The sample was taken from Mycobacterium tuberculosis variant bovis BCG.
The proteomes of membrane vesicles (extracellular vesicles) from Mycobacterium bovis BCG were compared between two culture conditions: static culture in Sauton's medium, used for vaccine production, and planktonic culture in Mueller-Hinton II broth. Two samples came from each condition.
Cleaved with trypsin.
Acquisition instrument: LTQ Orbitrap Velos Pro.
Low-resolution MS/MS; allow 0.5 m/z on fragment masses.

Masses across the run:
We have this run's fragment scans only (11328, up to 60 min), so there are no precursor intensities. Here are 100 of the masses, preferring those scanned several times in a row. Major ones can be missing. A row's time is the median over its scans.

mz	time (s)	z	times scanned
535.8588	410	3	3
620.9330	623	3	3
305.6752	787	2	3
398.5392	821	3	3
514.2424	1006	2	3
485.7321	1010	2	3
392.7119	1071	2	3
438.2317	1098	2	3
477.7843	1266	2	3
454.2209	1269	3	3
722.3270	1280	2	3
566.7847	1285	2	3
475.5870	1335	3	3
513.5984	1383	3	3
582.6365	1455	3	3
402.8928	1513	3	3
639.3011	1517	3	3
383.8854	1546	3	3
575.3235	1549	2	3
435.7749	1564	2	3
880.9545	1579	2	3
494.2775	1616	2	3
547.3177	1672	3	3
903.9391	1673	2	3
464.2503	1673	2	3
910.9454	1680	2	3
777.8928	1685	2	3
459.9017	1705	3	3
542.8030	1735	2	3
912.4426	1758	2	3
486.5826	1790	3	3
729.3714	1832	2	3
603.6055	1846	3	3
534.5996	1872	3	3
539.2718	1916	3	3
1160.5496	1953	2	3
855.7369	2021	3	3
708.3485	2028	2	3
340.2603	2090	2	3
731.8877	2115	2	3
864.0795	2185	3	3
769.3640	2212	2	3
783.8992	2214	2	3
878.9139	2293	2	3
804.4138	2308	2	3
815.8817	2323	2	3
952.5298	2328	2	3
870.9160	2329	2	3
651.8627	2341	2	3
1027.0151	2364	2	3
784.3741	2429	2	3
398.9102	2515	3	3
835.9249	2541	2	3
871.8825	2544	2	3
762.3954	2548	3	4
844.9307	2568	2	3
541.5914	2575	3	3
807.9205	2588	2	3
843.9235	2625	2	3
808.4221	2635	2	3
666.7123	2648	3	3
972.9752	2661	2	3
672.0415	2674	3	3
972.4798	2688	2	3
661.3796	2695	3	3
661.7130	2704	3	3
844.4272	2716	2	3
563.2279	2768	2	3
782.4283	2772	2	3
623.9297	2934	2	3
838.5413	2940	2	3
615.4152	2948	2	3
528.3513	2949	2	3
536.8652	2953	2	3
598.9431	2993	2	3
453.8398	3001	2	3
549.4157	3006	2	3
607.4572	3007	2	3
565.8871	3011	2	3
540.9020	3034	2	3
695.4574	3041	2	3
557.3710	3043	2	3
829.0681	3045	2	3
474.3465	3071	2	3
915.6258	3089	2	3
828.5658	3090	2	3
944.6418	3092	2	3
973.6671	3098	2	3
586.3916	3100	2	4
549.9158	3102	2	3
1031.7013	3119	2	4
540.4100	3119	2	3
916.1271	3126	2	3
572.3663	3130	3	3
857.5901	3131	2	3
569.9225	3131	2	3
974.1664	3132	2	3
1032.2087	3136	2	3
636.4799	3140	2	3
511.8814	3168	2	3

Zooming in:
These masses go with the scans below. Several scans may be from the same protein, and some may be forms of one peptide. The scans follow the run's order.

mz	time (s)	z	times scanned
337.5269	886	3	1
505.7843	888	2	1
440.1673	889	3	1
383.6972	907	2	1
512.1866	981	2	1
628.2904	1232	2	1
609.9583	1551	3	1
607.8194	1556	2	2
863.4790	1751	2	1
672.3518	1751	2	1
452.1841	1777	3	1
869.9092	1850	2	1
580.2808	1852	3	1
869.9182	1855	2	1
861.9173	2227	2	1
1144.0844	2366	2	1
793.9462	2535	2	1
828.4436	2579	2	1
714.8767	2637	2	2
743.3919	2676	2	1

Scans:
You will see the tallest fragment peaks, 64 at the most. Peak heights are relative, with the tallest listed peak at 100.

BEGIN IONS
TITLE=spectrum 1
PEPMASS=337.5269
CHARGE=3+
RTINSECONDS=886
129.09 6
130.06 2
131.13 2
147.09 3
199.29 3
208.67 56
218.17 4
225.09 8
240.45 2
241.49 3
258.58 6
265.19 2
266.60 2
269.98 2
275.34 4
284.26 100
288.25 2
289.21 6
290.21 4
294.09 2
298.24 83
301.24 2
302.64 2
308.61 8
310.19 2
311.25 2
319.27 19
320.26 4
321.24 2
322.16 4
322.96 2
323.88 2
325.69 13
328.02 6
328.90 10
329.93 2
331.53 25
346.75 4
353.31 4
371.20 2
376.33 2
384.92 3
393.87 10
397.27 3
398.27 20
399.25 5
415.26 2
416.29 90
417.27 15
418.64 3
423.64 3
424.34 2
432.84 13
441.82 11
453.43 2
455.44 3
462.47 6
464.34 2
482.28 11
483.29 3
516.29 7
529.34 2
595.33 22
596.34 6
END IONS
Proposed peptide: SHKEIPTAK 99%
Source protein: Dihydrolipoyllysine-residue acyltransferase component of branched-chain alpha-ketoacid dehydrogenase complex (bkdC, O06159)
Annotated peaks:
147.09,y1
218.17,y2
319.27,y3
416.29,y4
208.67,y4^2
529.34,y5
393.87,y7^2
225.09,b2
353.31,b3
482.28,b4
595.33,b5
298.24,b5^2
346.75,b6^2
397.27,b7^2
432.84,b8^2
129.09,y1-H2O
301.24,y3-H2O
398.27,y4-H2O
331.53,precursor-H2O^3
417.27,y4+i
483.29,b4+i
596.34,b5+i

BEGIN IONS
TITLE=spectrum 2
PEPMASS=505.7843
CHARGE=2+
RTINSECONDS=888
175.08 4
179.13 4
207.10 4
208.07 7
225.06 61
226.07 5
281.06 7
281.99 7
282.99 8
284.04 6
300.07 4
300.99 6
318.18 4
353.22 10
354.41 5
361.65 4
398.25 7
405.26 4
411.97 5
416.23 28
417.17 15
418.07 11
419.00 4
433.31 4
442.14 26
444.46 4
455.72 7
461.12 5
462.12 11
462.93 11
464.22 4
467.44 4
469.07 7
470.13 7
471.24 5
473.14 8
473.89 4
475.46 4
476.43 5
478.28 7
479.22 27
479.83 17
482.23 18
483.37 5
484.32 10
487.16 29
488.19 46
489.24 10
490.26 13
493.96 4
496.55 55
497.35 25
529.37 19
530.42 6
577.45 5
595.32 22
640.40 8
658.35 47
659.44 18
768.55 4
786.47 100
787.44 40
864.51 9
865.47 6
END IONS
Same neutral mass as scan 1, at another charge and at about the same time. Recurring here: that scan's b2, b3, b4, b5, y4 and y5.
Proposed peptide: SHKEIPTAK 99%
Source protein: Dihydrolipoyllysine-residue acyltransferase component of branched-chain alpha-ketoacid dehydrogenase complex (bkdC, O06159)
Annotated peaks:
416.23,y4
529.37,y5
658.35,y6
786.47,y7
225.06,b2
353.22,b3
482.23,b4
595.32,b5
864.51,b8
398.25,y4-H2O
640.40,y6-H2O
768.55,y7-H2O
207.10,b2-H2O
464.22,b4-H2O
496.55,precursor-H2O^2
483.37,b4+i
530.42,y5+i
659.44,y6+i
787.44,y7+i
865.47,b8+i

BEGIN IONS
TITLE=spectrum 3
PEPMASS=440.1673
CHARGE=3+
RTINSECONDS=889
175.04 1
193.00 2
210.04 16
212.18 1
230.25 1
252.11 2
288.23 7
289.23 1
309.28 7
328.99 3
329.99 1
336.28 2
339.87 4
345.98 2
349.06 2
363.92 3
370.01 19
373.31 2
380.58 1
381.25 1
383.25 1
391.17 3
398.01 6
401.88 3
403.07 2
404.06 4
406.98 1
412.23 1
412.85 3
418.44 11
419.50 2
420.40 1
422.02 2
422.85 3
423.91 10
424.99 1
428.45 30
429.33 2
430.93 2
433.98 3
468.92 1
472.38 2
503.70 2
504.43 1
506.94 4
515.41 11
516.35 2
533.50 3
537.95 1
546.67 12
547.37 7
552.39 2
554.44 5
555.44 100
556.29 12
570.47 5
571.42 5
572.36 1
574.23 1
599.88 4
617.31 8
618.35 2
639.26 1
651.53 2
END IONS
Proposed peptide: not identified

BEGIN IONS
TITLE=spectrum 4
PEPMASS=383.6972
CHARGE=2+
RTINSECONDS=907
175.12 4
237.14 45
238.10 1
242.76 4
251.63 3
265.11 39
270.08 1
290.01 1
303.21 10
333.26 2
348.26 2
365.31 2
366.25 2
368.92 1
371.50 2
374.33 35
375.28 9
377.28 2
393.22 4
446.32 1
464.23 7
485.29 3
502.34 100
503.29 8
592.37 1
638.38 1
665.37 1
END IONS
Proposed peptide: TYQAGAR 99%
Source protein: Haloalkane dehalogenase 1 (dhmA1, P9WMS3)
Annotated peaks:
175.12,y1
303.21,y3
374.33,y4
502.34,y5
251.63,y5^2
333.26,y6^2
265.11,b2
393.22,b3
464.23,b4
485.29,y5-NH3
237.14,a2
375.28,y4+i

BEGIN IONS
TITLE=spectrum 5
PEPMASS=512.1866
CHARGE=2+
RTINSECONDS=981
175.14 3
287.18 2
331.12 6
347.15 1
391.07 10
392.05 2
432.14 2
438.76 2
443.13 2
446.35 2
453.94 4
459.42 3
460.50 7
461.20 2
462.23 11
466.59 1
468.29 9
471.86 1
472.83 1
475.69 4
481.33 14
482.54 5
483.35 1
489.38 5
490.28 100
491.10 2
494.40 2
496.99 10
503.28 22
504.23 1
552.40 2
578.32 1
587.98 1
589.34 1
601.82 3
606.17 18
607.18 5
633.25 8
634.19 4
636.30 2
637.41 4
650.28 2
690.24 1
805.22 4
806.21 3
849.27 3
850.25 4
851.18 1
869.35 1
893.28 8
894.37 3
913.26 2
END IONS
Proposed peptide: C[+57.0215]DDEDVDR 45%; else something else 55%
Source protein: Uncharacterized protein (CAB90_03592, A0A2I7WBV2), if the peptide is right
Annotated peaks:
175.14,y1
633.25,y5
391.07,b3
849.27,b7
503.28,precursor-H2O^2
392.05,b3+i
634.19,y5+i

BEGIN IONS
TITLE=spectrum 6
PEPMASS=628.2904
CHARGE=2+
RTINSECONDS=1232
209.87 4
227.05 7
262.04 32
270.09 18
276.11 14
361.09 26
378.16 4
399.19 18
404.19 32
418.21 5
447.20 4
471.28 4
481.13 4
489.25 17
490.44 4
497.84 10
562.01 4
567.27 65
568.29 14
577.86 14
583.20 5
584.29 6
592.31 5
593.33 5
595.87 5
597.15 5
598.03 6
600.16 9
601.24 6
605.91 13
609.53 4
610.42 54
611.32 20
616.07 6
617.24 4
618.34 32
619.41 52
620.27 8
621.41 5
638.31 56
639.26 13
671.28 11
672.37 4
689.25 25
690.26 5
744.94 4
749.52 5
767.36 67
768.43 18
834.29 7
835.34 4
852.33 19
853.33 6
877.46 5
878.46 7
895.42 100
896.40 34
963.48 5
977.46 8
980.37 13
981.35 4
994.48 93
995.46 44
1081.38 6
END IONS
Proposed peptide: TC[+57.0215]VQEAYQTR 99%
Source protein: Lipoprotein LprI (lprI, P9WK41)
Annotated peaks:
276.11,y2
404.19,y3
567.27,y4
638.31,y5
767.36,y6
895.42,y7
994.48,y8
497.84,y8^2
577.86,y9^2
262.04,b2
361.09,b3
489.25,b4
618.34,b5
689.25,b6
852.33,b7
980.37,b8
1081.38,b9
877.46,y7-H2O
878.46,y7-NH3
977.46,y8-NH3
471.28,b4-H2O
600.16,b5-H2O
671.28,b6-H2O
834.29,b7-H2O
963.48,b8-NH3
619.41,precursor-H2O^2
490.44,b4+i
568.29,y4+i
639.26,y5+i
690.26,b6+i
768.43,y6+i
853.33,b7+i
896.40,y7+i
981.35,b8+i
995.46,y8+i

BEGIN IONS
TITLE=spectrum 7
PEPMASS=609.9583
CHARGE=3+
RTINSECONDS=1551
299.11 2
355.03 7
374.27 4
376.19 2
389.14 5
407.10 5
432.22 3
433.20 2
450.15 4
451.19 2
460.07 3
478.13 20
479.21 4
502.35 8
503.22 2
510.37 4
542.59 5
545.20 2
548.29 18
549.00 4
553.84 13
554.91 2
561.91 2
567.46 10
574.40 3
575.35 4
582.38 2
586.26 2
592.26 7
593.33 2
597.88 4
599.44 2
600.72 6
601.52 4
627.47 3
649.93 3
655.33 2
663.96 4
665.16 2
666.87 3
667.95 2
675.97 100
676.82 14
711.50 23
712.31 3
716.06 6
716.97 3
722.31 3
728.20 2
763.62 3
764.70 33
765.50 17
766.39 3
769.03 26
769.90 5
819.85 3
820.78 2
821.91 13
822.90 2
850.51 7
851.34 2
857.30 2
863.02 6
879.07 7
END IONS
Proposed peptide: AGYDAPFPDKTYQAGAR 99%
Source protein: Haloalkane dehalogenase 1 (dhmA1, P9WMS3)
Annotated peaks:
374.27,y4
502.35,y5
553.84,y10^2
675.97,y12^2
711.50,y13^2
769.03,y14^2
850.51,y15^2
567.46,y15^3
407.10,b4
478.13,b5
575.35,b6
722.31,b7
389.14,b4-H2O
479.21,b5+i
503.22,y5+i

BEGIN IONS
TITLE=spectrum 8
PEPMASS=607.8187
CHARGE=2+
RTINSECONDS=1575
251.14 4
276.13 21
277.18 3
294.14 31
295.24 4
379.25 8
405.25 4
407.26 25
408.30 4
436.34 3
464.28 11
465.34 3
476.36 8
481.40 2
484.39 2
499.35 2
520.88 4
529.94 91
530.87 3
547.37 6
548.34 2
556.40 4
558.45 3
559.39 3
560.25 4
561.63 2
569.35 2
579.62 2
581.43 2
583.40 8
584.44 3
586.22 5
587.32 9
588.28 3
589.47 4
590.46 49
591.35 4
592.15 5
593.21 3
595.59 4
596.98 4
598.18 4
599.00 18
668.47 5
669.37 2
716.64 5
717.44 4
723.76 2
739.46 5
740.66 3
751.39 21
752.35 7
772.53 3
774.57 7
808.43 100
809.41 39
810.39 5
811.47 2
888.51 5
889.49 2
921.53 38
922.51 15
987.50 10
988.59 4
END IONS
Proposed peptide: GVHLGFGAATER 99%
Source protein: Dihydrolipoyllysine-residue acyltransferase component of branched-chain alpha-ketoacid dehydrogenase complex (bkdC, O06159)
Annotated peaks:
405.25,y3
476.36,y4
547.37,y5
751.39,y7
808.43,y8
921.53,y9
529.94,y10^2
294.14,b3
407.26,b4
464.28,b5
668.47,b7
739.46,b8
587.32,y6-NH3
276.13,b3-H2O
379.25,a4
436.34,a5
583.40,a6
599.00,precursor-H2O^2
408.30,b4+i
465.34,b5+i
548.34,y5+i
588.28,y6-NH3+i
669.37,b7+i
740.66,b8+i
752.35,y7+i
809.41,y8+i
922.51,y9+i

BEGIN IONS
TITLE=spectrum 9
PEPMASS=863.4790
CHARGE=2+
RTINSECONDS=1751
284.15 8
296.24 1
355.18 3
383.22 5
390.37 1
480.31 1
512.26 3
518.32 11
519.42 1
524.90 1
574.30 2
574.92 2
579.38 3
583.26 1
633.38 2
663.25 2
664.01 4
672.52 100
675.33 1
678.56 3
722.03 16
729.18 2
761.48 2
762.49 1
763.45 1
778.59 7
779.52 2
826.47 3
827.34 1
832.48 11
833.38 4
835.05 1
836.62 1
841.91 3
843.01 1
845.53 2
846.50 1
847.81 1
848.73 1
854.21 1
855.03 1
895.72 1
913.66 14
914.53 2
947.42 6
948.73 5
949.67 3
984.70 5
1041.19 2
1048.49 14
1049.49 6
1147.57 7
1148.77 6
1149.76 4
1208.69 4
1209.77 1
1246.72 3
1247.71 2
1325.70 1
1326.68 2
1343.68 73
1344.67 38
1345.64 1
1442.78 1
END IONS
Proposed peptide: GLLVPVVTDAQDKNTR 99%
Source protein: Dihydrolipoyllysine-residue acyltransferase component of branched-chain alpha-ketoacid dehydrogenase complex (bkdC, O06159)
Annotated peaks:
518.32,y4
633.38,y5
832.48,y7
947.42,y8
1048.49,y9
1147.57,y10
1246.72,y11
1343.68,y12
672.52,y12^2
722.03,y13^2
778.59,y14^2
284.15,b3
383.22,b4
579.38,b6
678.56,b7
1208.69,b12
355.18,a4
519.42,y4+i
833.38,y7+i
1049.49,y9+i
1209.77,b12+i
1247.71,y11+i
1344.67,y12+i

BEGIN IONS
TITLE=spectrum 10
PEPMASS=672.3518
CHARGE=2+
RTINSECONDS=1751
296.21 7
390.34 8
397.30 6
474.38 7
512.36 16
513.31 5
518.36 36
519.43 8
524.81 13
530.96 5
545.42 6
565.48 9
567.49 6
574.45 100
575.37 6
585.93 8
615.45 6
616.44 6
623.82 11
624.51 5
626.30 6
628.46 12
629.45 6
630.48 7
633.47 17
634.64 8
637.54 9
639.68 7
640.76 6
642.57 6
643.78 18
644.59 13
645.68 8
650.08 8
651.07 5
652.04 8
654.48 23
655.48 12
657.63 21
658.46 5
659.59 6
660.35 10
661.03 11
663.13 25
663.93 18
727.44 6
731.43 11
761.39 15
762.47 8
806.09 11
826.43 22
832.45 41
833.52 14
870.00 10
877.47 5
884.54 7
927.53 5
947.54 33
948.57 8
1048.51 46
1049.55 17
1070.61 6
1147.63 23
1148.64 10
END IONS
Against scan 9, the neutral mass is about 382.25 Da lighter. Recurring here: that scan's y4, y5, y7, y8, y9 and y10. Shifted by that mass: scan 9's b7 to 296.21 (b3 here), b12 to 826.43 (b8 here).
Proposed peptide: PVVTDAQDKNTR 99%
Source protein: Dihydrolipoyllysine-residue acyltransferase component of branched-chain alpha-ketoacid dehydrogenase complex (bkdC, O06159)
Annotated peaks:
390.34,y3
518.36,y4
633.47,y5
761.39,y6
832.45,y7
947.54,y8
474.38,y8^2
1048.51,y9
524.81,y9^2
1147.63,y10
574.45,y10^2
623.82,y11^2
296.21,b3
397.30,b4
512.36,b5
826.43,b8
565.48,y10-H2O^2 or b6-H2O
513.31,b5+i
519.43,y4+i
634.64,y5+i
762.47,y6+i
833.52,y7+i
948.57,y8+i
1049.55,y9+i
1148.64,y10+i

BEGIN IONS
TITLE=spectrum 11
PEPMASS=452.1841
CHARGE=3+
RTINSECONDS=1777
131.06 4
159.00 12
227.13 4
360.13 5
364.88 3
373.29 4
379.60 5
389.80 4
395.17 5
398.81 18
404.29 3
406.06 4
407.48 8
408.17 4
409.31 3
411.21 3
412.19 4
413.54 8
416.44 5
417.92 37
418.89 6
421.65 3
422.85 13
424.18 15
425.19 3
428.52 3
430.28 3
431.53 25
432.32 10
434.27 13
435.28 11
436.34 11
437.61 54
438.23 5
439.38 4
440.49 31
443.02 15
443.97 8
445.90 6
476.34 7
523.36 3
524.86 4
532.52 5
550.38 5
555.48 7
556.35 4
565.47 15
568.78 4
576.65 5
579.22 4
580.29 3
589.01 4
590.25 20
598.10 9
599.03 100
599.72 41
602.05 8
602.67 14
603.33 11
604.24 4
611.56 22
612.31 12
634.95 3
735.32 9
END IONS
Proposed peptide: no confident match

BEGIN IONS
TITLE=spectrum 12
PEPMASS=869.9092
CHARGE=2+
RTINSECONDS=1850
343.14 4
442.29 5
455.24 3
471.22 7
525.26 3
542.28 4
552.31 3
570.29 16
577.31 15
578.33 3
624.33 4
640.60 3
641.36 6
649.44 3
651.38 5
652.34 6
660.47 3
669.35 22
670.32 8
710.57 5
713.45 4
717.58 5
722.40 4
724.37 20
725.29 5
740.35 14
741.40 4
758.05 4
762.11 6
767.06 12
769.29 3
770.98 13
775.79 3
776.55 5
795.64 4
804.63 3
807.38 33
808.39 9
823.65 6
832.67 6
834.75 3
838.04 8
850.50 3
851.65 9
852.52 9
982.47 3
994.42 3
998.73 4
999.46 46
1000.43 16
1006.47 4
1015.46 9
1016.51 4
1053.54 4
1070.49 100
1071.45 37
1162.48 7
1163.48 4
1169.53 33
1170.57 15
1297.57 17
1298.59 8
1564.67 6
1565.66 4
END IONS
Proposed peptide: VVDGAQVAQFM[+15.9949]C[+57.0215]ELR 90%
Source protein: Dihydrolipoyllysine-residue acyltransferase component of branched-chain alpha-ketoacid dehydrogenase complex (bkdC, O06159)
Annotated peaks:
577.31,y4
724.37,y5
999.46,y7
1070.49,y8
1169.53,y9
1297.57,y10
649.44,y10^2
713.45,y12^2
770.98,y13^2
442.29,b5
570.29,b6
669.35,b7
740.35,b8
1015.46,b10
1162.48,b11
1564.67,b14
982.47,y7-NH3
552.31,b6-H2O
651.38,b7-H2O
652.34,b7-NH3
722.40,b8-H2O
850.50,b9-H2O
343.14,a4
542.28,a6
641.36,a7
578.33,y4+i
670.32,b7+i
725.29,y5+i
741.40,b8+i
1000.43,y7+i
1016.51,b10+i
1071.45,y8+i
1163.48,b11+i
1170.57,y9+i
1298.59,y10+i
1565.66,b14+i

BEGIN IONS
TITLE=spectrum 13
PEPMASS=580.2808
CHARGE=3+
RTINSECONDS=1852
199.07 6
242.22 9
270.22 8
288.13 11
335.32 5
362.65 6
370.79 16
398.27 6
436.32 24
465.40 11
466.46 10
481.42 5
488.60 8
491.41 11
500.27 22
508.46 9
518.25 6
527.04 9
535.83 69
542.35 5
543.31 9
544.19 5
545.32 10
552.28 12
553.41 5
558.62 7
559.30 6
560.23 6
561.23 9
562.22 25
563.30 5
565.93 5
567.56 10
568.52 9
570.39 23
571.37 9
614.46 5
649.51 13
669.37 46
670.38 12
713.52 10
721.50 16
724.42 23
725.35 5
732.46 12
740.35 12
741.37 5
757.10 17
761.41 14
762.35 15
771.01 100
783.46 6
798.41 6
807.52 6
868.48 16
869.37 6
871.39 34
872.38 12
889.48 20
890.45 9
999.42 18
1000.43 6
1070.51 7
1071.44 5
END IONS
Same neutral mass as scan 12, in a different charge state and at about the same time. Shared peaks include scan 12's b7, b8, y5, y7, y8, y10^2, y12^2 and y13^2.
Proposed peptide: VVDGAQVAQFM[+15.9949]C[+57.0215]ELR 99%
Source protein: Dihydrolipoyllysine-residue acyltransferase component of branched-chain alpha-ketoacid dehydrogenase complex (bkdC, O06159)
Annotated peaks:
288.13,y2
724.42,y5
871.39,y6
436.32,y6^2
999.42,y7
500.27,y7^2
1070.51,y8
535.83,y8^2
649.51,y10^2
713.52,y12^2
771.01,y13^2
199.07,b2
570.39,b6
669.37,b7
335.32,b7^2
740.35,b8
370.79,b8^2
868.48,b9
508.46,b10^2
270.22,y2-H2O
559.30,y4-H2O
491.41,y7-H2O^2
552.28,b6-H2O
542.35,a6
553.41,b6-H2O+i
571.37,b6+i
670.38,b7+i
725.35,y5+i
741.37,b8+i
869.37,b9+i
872.38,y6+i
1000.43,y7+i
1071.44,y8+i

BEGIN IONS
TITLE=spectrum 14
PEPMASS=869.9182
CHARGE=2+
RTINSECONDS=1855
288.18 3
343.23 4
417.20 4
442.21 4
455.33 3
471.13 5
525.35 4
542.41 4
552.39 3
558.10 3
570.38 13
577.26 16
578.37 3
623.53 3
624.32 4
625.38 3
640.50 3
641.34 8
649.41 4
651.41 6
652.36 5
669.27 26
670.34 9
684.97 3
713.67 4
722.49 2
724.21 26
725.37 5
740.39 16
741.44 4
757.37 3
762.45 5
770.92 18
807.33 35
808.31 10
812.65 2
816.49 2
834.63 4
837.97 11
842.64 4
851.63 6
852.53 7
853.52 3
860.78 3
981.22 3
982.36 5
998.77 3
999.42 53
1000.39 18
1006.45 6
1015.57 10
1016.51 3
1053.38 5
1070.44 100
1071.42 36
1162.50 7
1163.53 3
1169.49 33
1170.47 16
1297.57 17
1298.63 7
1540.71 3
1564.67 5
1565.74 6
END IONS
The same neutral mass as scan 13, in a different charge state and at about the same time. Recurring here: that scan's b7, b8, y2, y5, y7, y8, y10^2 and y13^2.
Proposed peptide: VVDGAQVAQFM[+15.9949]C[+57.0215]ELR 99%
Source protein: Dihydrolipoyllysine-residue acyltransferase component of branched-chain alpha-ketoacid dehydrogenase complex (bkdC, O06159)
Annotated peaks:
288.18,y2
417.20,y3
577.26,y4
724.21,y5
999.42,y7
1070.44,y8
1169.49,y9
1297.57,y10
649.41,y10^2
684.97,y11^2
1540.71,y13
770.92,y13^2
442.21,b5
570.38,b6
669.27,b7
740.39,b8
1015.57,b10
1162.50,b11
1564.67,b14
982.36,y7-NH3
1053.38,y8-NH3
552.39,b6-H2O
651.41,b7-H2O
722.49,b8-H2O
343.23,a4
542.41,a6
641.34,a7
578.37,y4+i
670.34,b7+i
725.37,y5+i
741.44,b8+i
1000.39,y7+i
1016.51,b10+i
1071.42,y8+i
1163.53,b11+i
1170.47,y9+i
1298.63,y10+i
1565.74,b14+i

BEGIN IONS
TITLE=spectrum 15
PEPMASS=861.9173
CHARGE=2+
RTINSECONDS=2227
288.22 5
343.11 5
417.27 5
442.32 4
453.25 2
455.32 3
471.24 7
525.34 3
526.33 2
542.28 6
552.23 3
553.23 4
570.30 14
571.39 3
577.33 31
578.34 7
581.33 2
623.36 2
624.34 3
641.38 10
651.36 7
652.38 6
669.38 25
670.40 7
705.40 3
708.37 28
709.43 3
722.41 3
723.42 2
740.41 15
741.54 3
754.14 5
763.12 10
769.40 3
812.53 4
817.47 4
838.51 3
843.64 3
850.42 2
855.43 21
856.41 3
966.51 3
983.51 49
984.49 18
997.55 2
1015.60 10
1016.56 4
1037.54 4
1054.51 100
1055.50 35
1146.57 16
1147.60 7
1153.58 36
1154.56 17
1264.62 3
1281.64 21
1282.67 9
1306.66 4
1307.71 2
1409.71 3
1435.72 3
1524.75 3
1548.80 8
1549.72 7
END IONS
Compared with scan 12, this peptide measures about 15.98 Da lighter. The peaks in common include scan 12's b5, b6, b7, b8, b10 and y4. Shifted by that mass: that scan's b11 to 1146.57, b14 to 1548.80, y5 to 708.37, y7 to 983.51, y8 to 1054.51.
Proposed peptide: VVDGAQVAQFMC[+57.0215]ELR 99%
Source protein: Dihydrolipoyllysine-residue acyltransferase component of branched-chain alpha-ketoacid dehydrogenase complex (bkdC, O06159)
Annotated peaks:
288.22,y2
417.27,y3
577.33,y4
708.37,y5
855.43,y6
983.51,y7
1054.51,y8
1153.58,y9
1281.64,y10
1409.71,y12
705.40,y12^2
1524.75,y13
763.12,y13^2
812.53,y14^2
442.32,b5
570.30,b6
669.38,b7
740.41,b8
1015.60,b10
1146.57,b11
1306.66,b12
1435.72,b13
1548.80,b14
966.51,y7-NH3
1037.54,y8-NH3
1264.62,y10-NH3
552.23,b6-H2O
553.23,b6-NH3
651.36,b7-H2O
722.41,b8-H2O
850.42,b9-H2O
997.55,b10-H2O
542.28,a6
641.38,y10^2 or a7
571.39,b6+i
578.34,y4+i
670.40,b7+i
709.43,y5+i
741.54,b8+i
856.41,y6+i
984.49,y7+i
1016.56,b10+i
1055.50,y8+i
1147.60,b11+i
1154.56,y9+i
1282.67,y10+i
1307.71,b12+i
1549.72,b14+i

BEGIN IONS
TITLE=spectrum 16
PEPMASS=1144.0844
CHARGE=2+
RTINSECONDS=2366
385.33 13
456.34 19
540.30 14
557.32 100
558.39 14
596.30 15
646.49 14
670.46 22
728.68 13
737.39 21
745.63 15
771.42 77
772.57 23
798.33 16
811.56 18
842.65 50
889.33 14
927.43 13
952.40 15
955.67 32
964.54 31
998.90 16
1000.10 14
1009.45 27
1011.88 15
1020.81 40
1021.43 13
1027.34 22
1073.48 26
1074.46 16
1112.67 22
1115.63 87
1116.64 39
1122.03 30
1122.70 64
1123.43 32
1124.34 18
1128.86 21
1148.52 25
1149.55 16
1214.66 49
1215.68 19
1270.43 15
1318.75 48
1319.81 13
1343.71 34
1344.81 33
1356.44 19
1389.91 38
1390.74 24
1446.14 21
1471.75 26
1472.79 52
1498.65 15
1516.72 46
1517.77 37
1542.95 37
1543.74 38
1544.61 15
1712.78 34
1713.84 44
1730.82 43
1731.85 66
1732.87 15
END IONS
Proposed peptide: SGLSADDVAQEVC[+57.0215]LATITALPR 99%
Source protein: ECF RNA polymerase sigma factor SigD (sigD, P9WGG9)
Annotated peaks:
385.33,y3
456.34,y4
557.32,y5
670.46,y6
771.42,y7
842.65,y8
955.67,y9
1115.63,y10
1214.66,y11
1343.71,y12
1471.75,y13
1542.95,y14
1073.48,b11
1516.72,b15
1730.82,b17
540.30,y5-NH3
798.33,b9-H2O
927.43,b10-NH3
1498.65,b15-H2O
1712.78,b17-H2O
1713.84,b17-NH3
558.39,y5+i
772.57,y7+i
1074.46,b11+i
1116.64,y10+i
1215.68,y11+i
1344.81,y12+i
1517.77,b15+i

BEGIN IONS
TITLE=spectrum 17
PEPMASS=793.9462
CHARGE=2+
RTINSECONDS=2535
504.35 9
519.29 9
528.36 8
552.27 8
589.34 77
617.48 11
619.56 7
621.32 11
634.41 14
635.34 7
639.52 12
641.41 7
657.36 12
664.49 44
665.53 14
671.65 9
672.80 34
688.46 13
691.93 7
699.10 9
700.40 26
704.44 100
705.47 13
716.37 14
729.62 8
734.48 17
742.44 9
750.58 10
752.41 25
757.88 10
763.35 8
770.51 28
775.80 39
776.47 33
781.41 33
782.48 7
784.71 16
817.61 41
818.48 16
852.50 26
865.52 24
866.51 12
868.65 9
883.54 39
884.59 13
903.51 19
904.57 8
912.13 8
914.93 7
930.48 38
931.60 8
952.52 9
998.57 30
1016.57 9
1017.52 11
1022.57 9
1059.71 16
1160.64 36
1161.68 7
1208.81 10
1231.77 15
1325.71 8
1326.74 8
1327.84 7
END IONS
Proposed peptide: EILATEILDPLGFR 99%
Source protein: Lipase LIPE (lipE, A0A655BGQ6)
Annotated peaks:
589.34,y5
704.44,y6
817.61,y7
930.48,y8
1059.71,y9
1160.64,y10
1231.77,y11
672.80,y12^2
729.62,y13^2
528.36,b5
657.36,b6
770.51,b7
883.54,b8
998.57,b9
1208.81,b11
752.41,b7-H2O
865.52,b8-H2O
742.44,a7
705.47,y6+i
818.48,y7+i
866.51,b8-H2O+i
884.59,b8+i
931.60,y8+i
1161.68,y10+i

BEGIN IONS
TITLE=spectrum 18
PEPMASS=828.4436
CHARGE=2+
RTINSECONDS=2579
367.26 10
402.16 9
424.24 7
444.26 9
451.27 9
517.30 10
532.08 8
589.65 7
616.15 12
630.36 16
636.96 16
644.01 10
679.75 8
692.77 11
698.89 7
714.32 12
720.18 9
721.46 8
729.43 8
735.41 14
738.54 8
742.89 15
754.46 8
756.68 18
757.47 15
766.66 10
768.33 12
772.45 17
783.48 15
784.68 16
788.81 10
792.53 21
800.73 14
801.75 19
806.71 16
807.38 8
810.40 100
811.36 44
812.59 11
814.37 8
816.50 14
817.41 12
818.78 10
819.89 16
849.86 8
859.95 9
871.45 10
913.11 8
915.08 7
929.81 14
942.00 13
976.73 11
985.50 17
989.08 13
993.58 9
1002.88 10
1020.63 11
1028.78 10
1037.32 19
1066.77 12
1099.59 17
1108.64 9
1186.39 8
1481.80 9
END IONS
Proposed peptide: not identified

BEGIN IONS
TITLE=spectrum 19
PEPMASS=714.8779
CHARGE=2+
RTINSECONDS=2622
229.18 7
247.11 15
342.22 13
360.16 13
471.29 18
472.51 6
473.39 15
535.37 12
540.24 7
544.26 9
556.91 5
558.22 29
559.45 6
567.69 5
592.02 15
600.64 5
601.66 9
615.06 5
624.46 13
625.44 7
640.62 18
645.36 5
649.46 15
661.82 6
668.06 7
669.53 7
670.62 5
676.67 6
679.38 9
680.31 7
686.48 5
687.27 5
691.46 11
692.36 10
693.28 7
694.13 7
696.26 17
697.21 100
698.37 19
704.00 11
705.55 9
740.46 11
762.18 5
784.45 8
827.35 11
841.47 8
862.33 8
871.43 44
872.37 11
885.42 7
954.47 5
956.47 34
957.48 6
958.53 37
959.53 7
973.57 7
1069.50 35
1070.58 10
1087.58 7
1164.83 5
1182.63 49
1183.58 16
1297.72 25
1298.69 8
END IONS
Proposed peptide: DLIESPETALLDL 99%
Source protein: Dihydrolipoyllysine-residue acyltransferase component of branched-chain alpha-ketoacid dehydrogenase complex (bkdC, O06159)
Annotated peaks:
247.11,y2
360.16,y3
473.39,y4
544.26,y5
645.36,y6
871.43,y8
958.53,y9
1087.58,y10
342.22,b3
471.29,b4
558.22,b5
784.45,b7
885.42,b8
956.47,b9
1069.50,b10
1182.63,b11
1297.72,b12
540.24,b5-H2O
872.37,y8+i
957.48,b9+i
959.53,y9+i
1070.58,b10+i
1183.58,b11+i
1298.69,b12+i

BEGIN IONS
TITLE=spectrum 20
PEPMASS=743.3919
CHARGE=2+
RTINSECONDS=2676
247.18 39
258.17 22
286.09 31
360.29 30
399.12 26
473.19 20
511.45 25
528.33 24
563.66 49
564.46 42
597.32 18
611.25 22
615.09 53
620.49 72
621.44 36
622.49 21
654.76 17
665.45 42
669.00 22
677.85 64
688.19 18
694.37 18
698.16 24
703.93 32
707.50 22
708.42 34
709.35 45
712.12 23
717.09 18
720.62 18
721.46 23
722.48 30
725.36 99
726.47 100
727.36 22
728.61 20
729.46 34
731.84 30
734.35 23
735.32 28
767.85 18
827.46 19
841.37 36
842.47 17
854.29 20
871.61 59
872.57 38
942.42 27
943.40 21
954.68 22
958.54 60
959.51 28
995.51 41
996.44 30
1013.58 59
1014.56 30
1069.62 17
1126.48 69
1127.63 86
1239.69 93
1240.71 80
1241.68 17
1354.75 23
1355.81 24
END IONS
Against scan 19, this peptide measures about 57.03 Da heavier. Shared peaks include scan 19's y2, y3, y4, y8 and y9. Moved by the same mass: scan 19's b3 to 399.12, b4 to 528.33, b5 to 615.09, b7 to 841.37, b8 to 942.42.
Proposed peptide: [+57.0215]-DLIESPETALLDL 55%; else D[+57.0215]LIESPETALLDL 10%; else something else 35%
These differ only in where the modification sits.
Source protein: Dihydrolipoyllysine-residue acyltransferase component of branched-chain alpha-ketoacid dehydrogenase complex (bkdC, O06159), if the peptide is right
Annotated peaks (first sequence):
247.18,y2
360.29,y3
473.19,y4
871.61,y8
958.54,y9
286.09,b2
399.12,b3
528.33,b4
615.09,b5
841.37,b7
942.42,b8
1013.58,b9
1126.48,b10
1239.69,b11
1354.75,b12
1069.62,y10-H2O
597.32,b5-H2O
694.37,b6-H2O
995.51,b9-H2O
258.17,a2
734.35,precursor-H2O^2
842.47,b7+i
872.57,y8+i
959.51,y9+i
996.44,b9-H2O+i
1014.56,b9+i
1240.71,b11+i

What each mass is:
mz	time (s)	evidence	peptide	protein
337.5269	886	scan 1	SHKEIPTAK	bkdC
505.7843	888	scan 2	SHKEIPTAK	bkdC
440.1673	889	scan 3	unlabelled	-
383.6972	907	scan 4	TYQAGAR	dhmA1
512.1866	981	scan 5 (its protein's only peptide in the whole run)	C[+57.0215]DDEDVDR (only a guess)	Uncharacterized protein (A0A2I7WBV2), if the peptide is right (rests on one peptide)
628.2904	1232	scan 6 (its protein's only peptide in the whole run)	TC[+57.0215]VQEAYQTR	lprI (rests on one peptide)
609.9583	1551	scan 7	AGYDAPFPDKTYQAGAR	dhmA1
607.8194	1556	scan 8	GVHLGFGAATER	bkdC
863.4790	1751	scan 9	GLLVPVVTDAQDKNTR	bkdC
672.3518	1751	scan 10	PVVTDAQDKNTR	bkdC
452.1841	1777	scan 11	unlabelled	-
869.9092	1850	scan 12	VVDGAQVAQFM[+15.9949]C[+57.0215]ELR	bkdC
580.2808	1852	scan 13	VVDGAQVAQFM[+15.9949]C[+57.0215]ELR	bkdC
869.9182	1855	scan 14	VVDGAQVAQFM[+15.9949]C[+57.0215]ELR	bkdC
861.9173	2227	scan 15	VVDGAQVAQFMC[+57.0215]ELR	bkdC
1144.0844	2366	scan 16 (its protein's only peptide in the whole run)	SGLSADDVAQEVC[+57.0215]LATITALPR	sigD (rests on one peptide)
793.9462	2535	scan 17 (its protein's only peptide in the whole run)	EILATEILDPLGFR	lipE (rests on one peptide)
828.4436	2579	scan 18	unlabelled	-
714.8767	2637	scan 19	DLIESPETALLDL	bkdC
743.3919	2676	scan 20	[+57.0215]-DLIESPETALLDL (uncertain)	bkdC, if the peptide is right

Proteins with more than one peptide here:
- Scans 1, 2, 8, 9, 10, 12, 13, 14, 15 and 19: 6 peptides of Dihydrolipoyllysine-residue acyltransferase component of branched-chain alpha-ketoacid dehydrogenase complex (bkdC, O06159). These scans cover residues 184-192, 254-281 and 366-393 of its 393 residues. Scan 20 may belong here too.
- Scans 4 and 7: 2 peptides of Haloalkane dehalogenase 1 (dhmA1, P9WMS3). These scans cover residues 194-210 of its 300 residues.